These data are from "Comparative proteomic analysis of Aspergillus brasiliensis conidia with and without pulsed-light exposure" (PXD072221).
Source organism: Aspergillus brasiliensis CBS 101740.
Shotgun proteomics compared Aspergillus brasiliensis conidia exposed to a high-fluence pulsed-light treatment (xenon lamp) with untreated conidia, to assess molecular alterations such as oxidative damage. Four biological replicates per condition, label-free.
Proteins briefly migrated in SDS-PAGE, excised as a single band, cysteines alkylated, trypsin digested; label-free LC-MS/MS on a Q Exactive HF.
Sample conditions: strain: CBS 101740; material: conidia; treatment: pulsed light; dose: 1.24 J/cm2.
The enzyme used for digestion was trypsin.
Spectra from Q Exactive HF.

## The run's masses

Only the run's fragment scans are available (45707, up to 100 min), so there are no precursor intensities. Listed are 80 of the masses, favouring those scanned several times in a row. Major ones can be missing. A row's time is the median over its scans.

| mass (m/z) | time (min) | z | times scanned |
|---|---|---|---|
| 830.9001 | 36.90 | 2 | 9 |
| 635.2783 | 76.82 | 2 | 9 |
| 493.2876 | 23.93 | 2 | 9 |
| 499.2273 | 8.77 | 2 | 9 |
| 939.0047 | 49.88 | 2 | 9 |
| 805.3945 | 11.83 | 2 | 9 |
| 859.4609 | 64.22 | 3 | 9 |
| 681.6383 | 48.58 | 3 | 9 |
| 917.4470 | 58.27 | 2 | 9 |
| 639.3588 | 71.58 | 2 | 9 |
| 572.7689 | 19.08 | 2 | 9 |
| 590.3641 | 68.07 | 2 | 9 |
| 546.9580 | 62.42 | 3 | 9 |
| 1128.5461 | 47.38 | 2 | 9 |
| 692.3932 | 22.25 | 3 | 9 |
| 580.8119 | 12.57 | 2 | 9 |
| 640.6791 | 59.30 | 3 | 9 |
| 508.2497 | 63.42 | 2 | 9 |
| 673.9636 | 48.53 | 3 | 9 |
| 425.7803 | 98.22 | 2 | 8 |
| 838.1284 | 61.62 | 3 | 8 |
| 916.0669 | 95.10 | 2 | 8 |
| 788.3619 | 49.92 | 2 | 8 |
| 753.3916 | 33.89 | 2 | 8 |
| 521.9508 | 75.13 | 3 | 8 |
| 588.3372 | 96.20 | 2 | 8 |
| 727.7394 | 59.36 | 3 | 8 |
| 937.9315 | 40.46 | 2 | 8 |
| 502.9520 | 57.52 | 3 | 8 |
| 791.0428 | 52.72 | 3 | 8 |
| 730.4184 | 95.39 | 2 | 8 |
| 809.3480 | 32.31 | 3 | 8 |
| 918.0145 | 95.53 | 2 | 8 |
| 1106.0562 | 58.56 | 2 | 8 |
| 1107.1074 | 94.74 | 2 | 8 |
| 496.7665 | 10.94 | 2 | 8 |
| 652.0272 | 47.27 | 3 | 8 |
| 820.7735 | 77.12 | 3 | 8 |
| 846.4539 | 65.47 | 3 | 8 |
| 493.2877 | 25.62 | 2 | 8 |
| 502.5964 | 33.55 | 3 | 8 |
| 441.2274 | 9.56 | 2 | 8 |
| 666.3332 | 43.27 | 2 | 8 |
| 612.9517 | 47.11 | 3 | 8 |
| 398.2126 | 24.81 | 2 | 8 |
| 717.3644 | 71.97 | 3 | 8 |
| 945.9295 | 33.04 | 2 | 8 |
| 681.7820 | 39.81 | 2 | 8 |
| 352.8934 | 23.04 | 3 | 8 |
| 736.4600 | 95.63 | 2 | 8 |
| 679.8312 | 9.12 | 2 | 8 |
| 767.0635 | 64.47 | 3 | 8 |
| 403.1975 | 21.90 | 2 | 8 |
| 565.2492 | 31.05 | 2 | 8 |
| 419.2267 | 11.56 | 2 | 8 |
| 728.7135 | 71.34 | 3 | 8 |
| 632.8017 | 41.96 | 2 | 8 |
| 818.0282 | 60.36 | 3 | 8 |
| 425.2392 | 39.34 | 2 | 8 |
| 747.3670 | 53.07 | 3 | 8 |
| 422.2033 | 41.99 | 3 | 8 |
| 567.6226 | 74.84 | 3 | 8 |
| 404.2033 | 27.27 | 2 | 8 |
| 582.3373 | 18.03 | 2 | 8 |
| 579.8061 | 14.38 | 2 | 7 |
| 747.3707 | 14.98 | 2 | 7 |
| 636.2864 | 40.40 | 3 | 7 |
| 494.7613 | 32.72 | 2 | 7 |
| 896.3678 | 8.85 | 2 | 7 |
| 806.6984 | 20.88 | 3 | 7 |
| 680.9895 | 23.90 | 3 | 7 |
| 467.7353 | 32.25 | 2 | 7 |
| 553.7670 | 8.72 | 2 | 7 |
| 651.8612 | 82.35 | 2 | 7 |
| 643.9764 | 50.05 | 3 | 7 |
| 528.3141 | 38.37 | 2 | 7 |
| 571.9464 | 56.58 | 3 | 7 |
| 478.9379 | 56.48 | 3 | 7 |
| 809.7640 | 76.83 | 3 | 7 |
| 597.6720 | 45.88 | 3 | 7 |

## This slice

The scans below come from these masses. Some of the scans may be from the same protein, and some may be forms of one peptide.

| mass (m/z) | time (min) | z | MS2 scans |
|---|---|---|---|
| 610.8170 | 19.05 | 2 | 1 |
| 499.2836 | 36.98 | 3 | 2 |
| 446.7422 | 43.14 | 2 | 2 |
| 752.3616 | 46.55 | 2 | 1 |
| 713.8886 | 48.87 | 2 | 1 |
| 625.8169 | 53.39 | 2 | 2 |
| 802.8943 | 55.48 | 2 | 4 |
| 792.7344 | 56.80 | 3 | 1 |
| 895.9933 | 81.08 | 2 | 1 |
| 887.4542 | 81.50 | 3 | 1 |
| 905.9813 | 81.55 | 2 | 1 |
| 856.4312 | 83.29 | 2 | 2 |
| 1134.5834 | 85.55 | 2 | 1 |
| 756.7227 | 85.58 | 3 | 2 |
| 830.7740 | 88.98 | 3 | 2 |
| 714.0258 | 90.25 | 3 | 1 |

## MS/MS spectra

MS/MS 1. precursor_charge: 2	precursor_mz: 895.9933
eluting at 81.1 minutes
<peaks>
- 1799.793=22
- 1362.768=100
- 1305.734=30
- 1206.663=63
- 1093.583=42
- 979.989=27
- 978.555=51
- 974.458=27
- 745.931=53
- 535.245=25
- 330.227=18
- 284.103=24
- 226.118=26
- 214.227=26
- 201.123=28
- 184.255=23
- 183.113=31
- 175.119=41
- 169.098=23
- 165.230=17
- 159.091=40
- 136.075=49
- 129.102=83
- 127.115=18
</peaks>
Peak assignments:
imm(W) 159.091
y1 175.119
b2-NH3 284.103
y13^2 745.931
y8 978.555
y9 1093.583
y10 1206.663
y11 1305.734
y12 1362.768
Assignment: WNKGVLDSFLIEITR
How sure: very strong

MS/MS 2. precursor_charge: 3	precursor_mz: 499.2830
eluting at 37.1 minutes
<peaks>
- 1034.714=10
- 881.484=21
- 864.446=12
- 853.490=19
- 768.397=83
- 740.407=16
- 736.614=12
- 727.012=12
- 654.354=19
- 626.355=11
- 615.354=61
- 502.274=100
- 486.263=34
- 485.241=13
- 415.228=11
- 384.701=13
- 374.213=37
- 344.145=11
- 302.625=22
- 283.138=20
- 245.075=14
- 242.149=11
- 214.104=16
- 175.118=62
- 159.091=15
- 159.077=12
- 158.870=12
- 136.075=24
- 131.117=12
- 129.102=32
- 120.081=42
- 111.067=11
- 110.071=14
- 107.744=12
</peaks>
Peak assignments:
y1 175.118
internal LQ 242.149
internal PAN 283.138
y3 374.213
b7^2 384.701
y4-NH3 485.241
b4 486.263
y4 502.274
y5 615.354
a6 626.355
b6 654.354
a7 740.407
b7 768.397
a8 853.490
b8-NH3 864.446
b8 881.484
Assignment: TRDLPANLLQAQR
How sure: very strong

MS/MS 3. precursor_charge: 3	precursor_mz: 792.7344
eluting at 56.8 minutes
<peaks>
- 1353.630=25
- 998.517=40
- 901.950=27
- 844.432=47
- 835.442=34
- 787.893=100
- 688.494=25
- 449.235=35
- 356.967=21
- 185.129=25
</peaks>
Peak assignments:
b2 185.129
y5 449.235
y15^2 787.893
y9 835.442
y16^2 844.432
y17^2 901.950
y10 998.517
Assignment: ALQNFDLPQDHVYSVTVGASSK
How sure: strong

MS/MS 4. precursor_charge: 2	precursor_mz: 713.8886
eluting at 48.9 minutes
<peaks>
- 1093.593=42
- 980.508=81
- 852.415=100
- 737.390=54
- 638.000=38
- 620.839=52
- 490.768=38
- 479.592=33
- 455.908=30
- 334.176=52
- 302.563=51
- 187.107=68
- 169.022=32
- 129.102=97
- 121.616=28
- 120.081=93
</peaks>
Peak assignments:
imm(F) 120.081
b2 187.107
b3 334.176
y8^2 490.768
y10^2 620.839
y6 737.390
y7 852.415
y8 980.508
y9 1093.593
Assignment: SVFLKDITNAYR
How sure: strong

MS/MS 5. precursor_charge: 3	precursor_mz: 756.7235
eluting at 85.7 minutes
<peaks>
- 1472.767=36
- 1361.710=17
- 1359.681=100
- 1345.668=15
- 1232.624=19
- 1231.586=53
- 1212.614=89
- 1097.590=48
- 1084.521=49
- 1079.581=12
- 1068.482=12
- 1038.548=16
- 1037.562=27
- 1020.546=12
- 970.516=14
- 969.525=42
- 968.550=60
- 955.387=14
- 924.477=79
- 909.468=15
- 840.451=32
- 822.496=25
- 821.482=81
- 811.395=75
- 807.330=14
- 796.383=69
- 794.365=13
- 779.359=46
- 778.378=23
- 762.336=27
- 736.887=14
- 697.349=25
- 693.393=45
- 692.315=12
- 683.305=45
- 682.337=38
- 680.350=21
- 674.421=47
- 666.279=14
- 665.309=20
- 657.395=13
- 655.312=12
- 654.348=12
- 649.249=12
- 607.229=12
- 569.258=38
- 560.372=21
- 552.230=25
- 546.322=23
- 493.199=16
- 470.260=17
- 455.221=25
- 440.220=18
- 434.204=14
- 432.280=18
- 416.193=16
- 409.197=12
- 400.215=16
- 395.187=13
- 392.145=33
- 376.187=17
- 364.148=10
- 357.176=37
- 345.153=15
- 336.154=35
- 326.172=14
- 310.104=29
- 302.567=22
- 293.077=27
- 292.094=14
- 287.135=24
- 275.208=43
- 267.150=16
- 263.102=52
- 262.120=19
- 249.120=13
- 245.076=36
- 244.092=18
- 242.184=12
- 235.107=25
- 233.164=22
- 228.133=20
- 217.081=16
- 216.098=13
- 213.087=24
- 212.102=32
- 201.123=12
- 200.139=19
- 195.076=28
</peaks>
Peak assignments:
b2-NH3 195.076
b2 212.102
y2 275.208
internal NTA 287.135
b3-NH3 310.104
internal PDL 326.172
internal LEN 357.176
internal LFD 376.187
internal FDE 392.145
internal NTAI 400.215
internal FNTA 434.204
b4 440.220
internal LENL 470.260
b5-NH3 552.230
y5 560.372
b5 569.258
y6-NH3 657.395
b6-NH3 666.279
y6 674.421
y11^2 680.350
internal PDLENL 682.337
b6 683.305
y12^2 736.887
b7-H2O 778.378
b7-NH3 779.359
b7 796.383
y7 821.482
b8 909.468
y8 968.550
y9-H2O 1079.581
y9 1097.590
y10 1212.614
y11 1359.681
y12 1472.767
Assignment: NPDLENLLFDEFFNTAIKK
How sure: strong

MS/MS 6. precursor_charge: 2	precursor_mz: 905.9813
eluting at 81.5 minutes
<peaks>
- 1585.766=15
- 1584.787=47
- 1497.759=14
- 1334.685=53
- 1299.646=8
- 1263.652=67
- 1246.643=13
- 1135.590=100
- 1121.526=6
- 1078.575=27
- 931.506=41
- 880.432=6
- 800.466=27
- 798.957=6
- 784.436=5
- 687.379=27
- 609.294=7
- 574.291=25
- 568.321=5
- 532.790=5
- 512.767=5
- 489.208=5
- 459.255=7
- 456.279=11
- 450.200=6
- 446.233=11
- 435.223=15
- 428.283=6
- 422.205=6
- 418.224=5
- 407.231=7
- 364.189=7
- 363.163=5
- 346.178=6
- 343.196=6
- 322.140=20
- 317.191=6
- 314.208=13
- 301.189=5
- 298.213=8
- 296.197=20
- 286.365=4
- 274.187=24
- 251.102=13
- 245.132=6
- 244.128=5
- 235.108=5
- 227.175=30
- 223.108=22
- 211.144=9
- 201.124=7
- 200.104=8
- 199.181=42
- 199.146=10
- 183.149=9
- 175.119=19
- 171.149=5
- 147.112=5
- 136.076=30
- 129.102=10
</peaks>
Peak assignments:
imm(Y) 136.076
y1 175.119
a2 199.181
internal AQ 200.104
internal IS 201.124
internal SY-CO 223.108
b2 227.175
internal YA 235.108
internal ML 245.132
internal SY 251.102
b3-H2O 296.197
b3 314.208
y3 317.191
internal SYA 322.140
internal ISY-H2O 346.178
internal YAQ 363.163
internal ISY 364.189
internal ISYA 435.223
y4 446.233
internal SYAQ 450.200
b4-H2O 459.255
y5 574.291
y6 687.379
y7 800.466
y8 931.506
y9 1078.575
y10 1135.590
y11-NH3 1246.643
y11 1263.652
y12 1334.685
y13 1497.759
y14 1584.787
Assignment: IISYAQGFMLIQEAAR
How sure: very strong

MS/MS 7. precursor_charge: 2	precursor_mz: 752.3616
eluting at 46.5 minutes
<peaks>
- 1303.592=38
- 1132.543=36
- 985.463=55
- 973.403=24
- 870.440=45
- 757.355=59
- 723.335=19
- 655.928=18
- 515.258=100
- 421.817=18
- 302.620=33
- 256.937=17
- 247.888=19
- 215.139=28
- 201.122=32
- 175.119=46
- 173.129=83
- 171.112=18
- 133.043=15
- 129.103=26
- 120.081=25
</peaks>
Peak assignments:
imm(F) 120.081
internal LG 171.112
a2 173.129
y1 175.119
b2 201.122
y4 515.258
y6 757.355
y7 870.440
y8 985.463
y9 1132.543
y11 1303.592
Assignment: SLGNFDINQPQDR
How sure: very strong

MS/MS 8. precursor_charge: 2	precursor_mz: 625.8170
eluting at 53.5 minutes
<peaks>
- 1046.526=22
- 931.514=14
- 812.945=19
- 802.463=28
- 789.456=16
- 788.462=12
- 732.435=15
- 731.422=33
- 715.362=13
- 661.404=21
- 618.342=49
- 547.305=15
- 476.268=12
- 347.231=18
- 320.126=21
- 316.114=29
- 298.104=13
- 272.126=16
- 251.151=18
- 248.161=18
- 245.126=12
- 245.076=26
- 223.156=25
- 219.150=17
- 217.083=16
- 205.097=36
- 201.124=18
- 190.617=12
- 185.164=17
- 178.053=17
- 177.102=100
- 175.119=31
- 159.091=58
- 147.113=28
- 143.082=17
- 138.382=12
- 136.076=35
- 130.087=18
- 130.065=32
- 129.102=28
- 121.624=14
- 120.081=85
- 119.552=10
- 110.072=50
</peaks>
Peak assignments:
imm(F) 120.081
y1-H2O 129.102
y1-NH3 130.087
internal AA 143.082
y1 147.113
a2 177.102
internal VT 201.124
b2 205.097
internal DE-CO 217.083
internal DE 245.076
y2 248.161
internal AAE 272.126
internal DEA-H2O 298.104
internal DEA 316.114
b3 320.126
y3 347.231
y4 476.268
y5 547.305
y6 618.342
y7 731.422
y8 802.463
y9 931.514
y10 1046.526
Assignment: GFDEAIAAEVTK
How sure: very strong

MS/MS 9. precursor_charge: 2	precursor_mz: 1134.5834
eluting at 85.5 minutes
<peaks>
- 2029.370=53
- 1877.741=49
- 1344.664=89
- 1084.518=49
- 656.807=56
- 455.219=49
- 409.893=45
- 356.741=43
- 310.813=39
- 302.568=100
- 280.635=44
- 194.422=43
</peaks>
Peak assignments:
b4 455.219
y9 1084.518
y11 1344.664
Assignment: KNPDLENLLFDEFFNTAIK
How sure: weak

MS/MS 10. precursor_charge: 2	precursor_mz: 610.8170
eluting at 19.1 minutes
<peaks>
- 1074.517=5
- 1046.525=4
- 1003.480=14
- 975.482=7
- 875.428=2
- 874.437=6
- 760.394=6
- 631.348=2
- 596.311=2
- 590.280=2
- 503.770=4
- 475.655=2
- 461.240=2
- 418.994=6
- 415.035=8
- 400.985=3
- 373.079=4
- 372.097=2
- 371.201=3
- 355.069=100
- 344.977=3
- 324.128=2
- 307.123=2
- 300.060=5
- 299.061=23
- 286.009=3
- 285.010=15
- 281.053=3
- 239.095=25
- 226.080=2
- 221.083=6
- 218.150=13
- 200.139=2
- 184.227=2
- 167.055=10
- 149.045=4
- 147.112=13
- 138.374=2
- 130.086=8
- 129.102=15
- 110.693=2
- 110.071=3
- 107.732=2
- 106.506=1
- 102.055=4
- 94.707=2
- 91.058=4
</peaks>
Peak assignments:
imm(E) 102.055
y1-H2O 129.102
y1-NH3 130.086
y1 147.112
y2-H2O 200.139
y2 218.150
b3 371.201
y4 461.240
y8^2 503.770
y5 590.280
b5 631.348
b6 760.394
b7 874.437
a8 975.482
b8 1003.480
a9 1046.525
b9 1074.517
Assignment: VDRFLENEAK
How sure: very strong

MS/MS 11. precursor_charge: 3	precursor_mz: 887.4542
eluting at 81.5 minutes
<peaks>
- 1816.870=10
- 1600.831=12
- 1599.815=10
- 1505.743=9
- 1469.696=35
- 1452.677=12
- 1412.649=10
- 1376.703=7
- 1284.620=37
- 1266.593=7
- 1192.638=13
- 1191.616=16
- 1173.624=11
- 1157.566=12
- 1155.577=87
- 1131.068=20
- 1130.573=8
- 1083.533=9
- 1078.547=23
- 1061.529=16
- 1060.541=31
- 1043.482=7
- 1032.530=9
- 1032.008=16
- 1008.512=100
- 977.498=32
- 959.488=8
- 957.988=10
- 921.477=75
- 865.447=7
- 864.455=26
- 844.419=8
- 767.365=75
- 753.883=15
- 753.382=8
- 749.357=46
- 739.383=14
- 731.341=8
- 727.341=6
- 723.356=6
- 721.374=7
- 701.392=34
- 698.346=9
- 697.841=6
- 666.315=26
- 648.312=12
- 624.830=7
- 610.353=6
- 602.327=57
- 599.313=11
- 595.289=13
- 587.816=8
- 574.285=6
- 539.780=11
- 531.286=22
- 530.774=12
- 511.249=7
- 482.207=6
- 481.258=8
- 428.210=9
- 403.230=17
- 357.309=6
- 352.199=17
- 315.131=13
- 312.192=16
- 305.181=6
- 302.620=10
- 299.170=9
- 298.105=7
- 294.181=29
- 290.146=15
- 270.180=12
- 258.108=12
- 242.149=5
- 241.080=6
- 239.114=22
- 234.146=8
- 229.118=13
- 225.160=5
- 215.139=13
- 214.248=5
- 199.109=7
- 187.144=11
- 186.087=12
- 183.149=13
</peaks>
Peak assignments:
internal GQ 186.087
internal LT-CO 187.144
internal TP 199.109
internal LT 215.139
internal LD 229.118
b2 239.114
internal LQ 242.149
internal QE 258.108
y2 290.146
internal TPL-H2O 294.181
internal LGQ 299.170
internal TPL 312.192
internal QDA 315.131
b3 352.199
y3 403.230
internal LQDA 428.210
b10-H2O^2 530.774
y4 531.286
b10^2 539.780
b11-NH3^2 587.816
b5 595.289
y5 602.327
internal PLTLGQ 610.353
b12^2 624.830
b6-H2O 648.312
b6 666.315
y12-H2O^2 697.841
y12-H2O^2 isotope 698.346
y6 701.392
b7-H2O 749.357
b14^2 753.382
b14^2 isotope 753.883
b7 767.365
y7 864.455
y8 921.477
b9-H2O 959.488
b9 977.498
y9 1008.512
b10-H2O 1060.541
b10-NH3 1061.529
b10 1078.547
y10 1155.577
b11-H2O 1173.624
b11 1191.616
y11-H2O 1266.593
y11 1284.620
b13 1376.703
y13-NH3 1452.677
y13 1469.696
b14 1505.743
Assignment: THLQDATPLTLGQEFSGYVAQLDR
How sure: strong

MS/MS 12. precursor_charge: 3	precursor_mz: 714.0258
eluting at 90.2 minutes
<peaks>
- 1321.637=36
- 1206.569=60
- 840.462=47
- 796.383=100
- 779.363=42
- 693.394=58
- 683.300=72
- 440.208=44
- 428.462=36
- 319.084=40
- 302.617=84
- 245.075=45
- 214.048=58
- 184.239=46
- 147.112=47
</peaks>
Against scan 5, the neutral mass is about 128.09 Da lighter. The peaks in common include scan 5's b4, b6 and b7. Moved by the same mass: that scan's y2 to 147.112 (y1 here), y7 to 693.394 (y6 here), y8 to 840.462 (y7 here).
Peak assignments:
y1 147.112
internal DE 245.075
b4 440.208
b6 683.300
y6 693.394
b7-NH3 779.363
b7 796.383
y7 840.462
Assignment: NPDLENLLFDEFFNTAIK
How sure: strong

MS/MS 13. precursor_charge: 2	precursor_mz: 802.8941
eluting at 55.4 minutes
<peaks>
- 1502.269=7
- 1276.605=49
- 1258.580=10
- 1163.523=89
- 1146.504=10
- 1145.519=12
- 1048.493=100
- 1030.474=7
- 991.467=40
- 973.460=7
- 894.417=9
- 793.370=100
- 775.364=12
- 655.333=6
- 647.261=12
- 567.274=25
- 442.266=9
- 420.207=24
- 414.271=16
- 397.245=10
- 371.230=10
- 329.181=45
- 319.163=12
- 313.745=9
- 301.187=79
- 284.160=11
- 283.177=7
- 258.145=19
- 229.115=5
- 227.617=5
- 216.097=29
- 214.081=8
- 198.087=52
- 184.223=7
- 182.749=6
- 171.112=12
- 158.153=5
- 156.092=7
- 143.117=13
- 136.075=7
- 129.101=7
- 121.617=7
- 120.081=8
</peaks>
Peak assignments:
imm(F) 120.081
y1-H2O 129.101
internal GL-CO 143.117
internal GL 171.112
b3-H2O 198.087
b3 216.097
internal SGL 258.145
a4 301.187
y3 319.163
b4 329.181
internal SGLL 371.230
a5 414.271
y4 420.207
b5 442.266
y5 567.274
internal PEFTGD 647.261
y7-H2O 775.364
y7 793.370
y8 894.417
y9-H2O 973.460
y9 991.467
y10-H2O 1030.474
y10 1048.493
y11-H2O 1145.519
y11-NH3 1146.504
y11 1163.523
y12-H2O 1258.580
y12 1276.605
Assignment: ASGLLDGPTPEFTGDK
How sure: very strong

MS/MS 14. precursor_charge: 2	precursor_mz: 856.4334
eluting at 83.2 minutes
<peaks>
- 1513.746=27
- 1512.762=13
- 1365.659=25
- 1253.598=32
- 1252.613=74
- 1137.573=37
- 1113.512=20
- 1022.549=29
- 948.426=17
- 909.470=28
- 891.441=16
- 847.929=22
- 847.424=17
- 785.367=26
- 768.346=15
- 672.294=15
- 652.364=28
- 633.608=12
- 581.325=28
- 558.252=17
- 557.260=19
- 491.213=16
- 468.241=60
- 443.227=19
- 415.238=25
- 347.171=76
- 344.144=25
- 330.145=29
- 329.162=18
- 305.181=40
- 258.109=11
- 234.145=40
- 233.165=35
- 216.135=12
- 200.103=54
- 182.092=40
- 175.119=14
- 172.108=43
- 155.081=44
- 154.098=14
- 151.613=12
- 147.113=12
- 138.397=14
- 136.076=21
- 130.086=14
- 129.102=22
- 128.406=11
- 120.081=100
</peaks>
Peak assignments:
imm(F) 120.081
y1-H2O 129.102
y1-NH3 130.086
imm(Y) 136.076
y1 147.113
a2 172.108
b2-H2O 182.092
b2 200.103
y2-H2O 216.135
y2 234.145
internal EQ 258.109
y3 305.181
b3-H2O 329.162
b3-NH3 330.145
internal IDD 344.144
b3 347.171
b4-NH3 443.227
y4 468.241
internal FIDD 491.213
b5-NH3 558.252
y5 581.325
y6 652.364
b6-H2O 672.294
p-H2O^2 847.424
p-NH3^2 847.929
y8-H2O 891.441
y8 909.470
y9 1022.549
b10-H2O 1113.512
y10 1137.573
y11 1252.613
y13 1512.762
Assignment: QAFIDDLEQALYASK
How sure: very strong

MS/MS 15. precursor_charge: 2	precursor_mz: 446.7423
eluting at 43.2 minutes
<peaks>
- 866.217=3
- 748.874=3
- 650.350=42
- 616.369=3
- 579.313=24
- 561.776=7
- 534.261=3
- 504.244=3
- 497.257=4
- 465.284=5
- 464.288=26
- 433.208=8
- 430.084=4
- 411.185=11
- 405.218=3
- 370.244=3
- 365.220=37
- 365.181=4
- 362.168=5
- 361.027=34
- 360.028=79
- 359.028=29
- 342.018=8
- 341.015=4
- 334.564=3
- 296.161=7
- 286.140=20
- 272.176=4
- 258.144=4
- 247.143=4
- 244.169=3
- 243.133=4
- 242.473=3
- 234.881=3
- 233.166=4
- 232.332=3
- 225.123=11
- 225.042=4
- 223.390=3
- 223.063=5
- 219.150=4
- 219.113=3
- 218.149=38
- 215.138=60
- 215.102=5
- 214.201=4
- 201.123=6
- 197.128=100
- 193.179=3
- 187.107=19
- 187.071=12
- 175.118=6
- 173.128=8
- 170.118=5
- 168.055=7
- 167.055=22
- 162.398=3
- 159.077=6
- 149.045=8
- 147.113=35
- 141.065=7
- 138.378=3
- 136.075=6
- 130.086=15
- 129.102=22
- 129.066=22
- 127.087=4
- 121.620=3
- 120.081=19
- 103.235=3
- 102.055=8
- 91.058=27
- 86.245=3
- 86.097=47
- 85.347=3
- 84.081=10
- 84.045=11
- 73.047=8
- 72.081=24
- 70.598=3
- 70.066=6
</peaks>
Peak assignments:
imm(V) 72.081
imm(E-H2O) 84.045
imm(K-NH3) 84.081
imm(L/I) 86.097
a1 102.055
imm(F) 120.081
y1-H2O 129.102
y1-NH3 130.086
y1 147.113
y2-NH3 201.123
a2 215.138
y2 218.149
b2-H2O 225.123
b2 243.133
internal ADV 286.140
b3-H2O 296.161
internal DVF 362.168
y3 365.220
b4-H2O 411.185
internal ADVF 433.208
y4 464.288
y5 579.313
y6 650.350
Assignment: EIADVFAK
How sure: very strong

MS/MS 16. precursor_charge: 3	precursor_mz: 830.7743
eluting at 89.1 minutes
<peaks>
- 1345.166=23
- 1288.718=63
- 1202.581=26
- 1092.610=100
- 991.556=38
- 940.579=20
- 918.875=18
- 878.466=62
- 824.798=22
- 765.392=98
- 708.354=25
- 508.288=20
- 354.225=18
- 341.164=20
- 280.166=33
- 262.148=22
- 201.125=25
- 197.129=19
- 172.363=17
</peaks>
Peak assignments:
internal PV 197.129
y2 262.148
b3-H2O 341.164
y4 508.288
y6 708.354
y7 765.392
y8 878.466
y9 991.556
y10 1092.610
b11 1202.581
y12 1288.718
Assignment: WTAINALDLGM(+15.99)PVTLIGEAVFSR
How sure: strong

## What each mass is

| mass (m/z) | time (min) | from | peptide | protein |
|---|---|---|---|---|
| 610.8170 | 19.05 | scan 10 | VDRFLENEAK | 6-phosphogluconate dehydrogenase, decarboxylating (A0A1L9V0W5) |
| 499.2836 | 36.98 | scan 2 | TRDLPANLLQAQR | 6-phosphogluconate dehydrogenase, decarboxylating (A0A1L9V0W5) |
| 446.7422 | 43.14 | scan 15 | EIADVFAK | 6-phosphogluconate dehydrogenase, decarboxylating (A0A1L9V0W5) |
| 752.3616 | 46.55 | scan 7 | SLGNFDINQPQDR | fumarate hydratase (A0A1L9UEA4) |
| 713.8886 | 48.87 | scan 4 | SVFLKDITNAYR | 6-phosphogluconate dehydrogenase, decarboxylating (A0A1L9V0W5) |
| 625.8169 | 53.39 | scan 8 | GFDEAIAAEVTK | fumarate hydratase (A0A1L9UEA4) |
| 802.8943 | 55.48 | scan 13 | ASGLLDGPTPEFTGDK | 6-phosphogluconate dehydrogenase, decarboxylating (A0A1L9V0W5) |
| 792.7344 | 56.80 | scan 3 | ALQNFDLPQDHVYSVTVGASSK | Uncharacterized protein (A0A1L9V3G8) |
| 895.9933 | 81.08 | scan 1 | WNKGVLDSFLIEITR | 6-phosphogluconate dehydrogenase, decarboxylating (A0A1L9V0W5) |
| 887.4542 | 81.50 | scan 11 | THLQDATPLTLGQEFSGYVAQLDR | fumarate hydratase (A0A1L9UEA4) |
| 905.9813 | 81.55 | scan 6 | IISYAQGFMLIQEAAR | 6-phosphogluconate dehydrogenase, decarboxylating (A0A1L9V0W5) |
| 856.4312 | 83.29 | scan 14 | QAFIDDLEQALYASK | 6-phosphogluconate dehydrogenase, decarboxylating (A0A1L9V0W5) |
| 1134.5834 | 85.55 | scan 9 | KNPDLENLLFDEFFNTAIK (uncertain) | 6-phosphogluconate dehydrogenase, decarboxylating (A0A1L9V0W5), if the peptide is right |
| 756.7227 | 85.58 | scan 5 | NPDLENLLFDEFFNTAIKK | 6-phosphogluconate dehydrogenase, decarboxylating (A0A1L9V0W5) |
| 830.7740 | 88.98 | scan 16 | WTAINALDLGM(+15.99)PVTLIGEAVFSR | 6-phosphogluconate dehydrogenase, decarboxylating (A0A1L9V0W5) |
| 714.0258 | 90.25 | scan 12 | NPDLENLLFDEFFNTAIK | 6-phosphogluconate dehydrogenase, decarboxylating (A0A1L9V0W5) |

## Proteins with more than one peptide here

- Scans 1, 2, 4, 5, 6, 10, 12, 13, 14, 15 and 16: 11 peptides of 6-phosphogluconate dehydrogenase, decarboxylating (ASPBRDRAFT_70964, A0A1L9V0W5). These scans cover residues 59-68, 234-256, 285-307, 319-365, 388-399, 401-419 and 453-465 of its 508 residues. Scan 9 may belong here too.
- Scans 7, 8 and 11: 3 peptides of fumarate hydratase (ASPBRDRAFT_129876, A0A1L9UEA4). These scans cover residues 109-121, 268-291 and 322-333 of its 547 residues.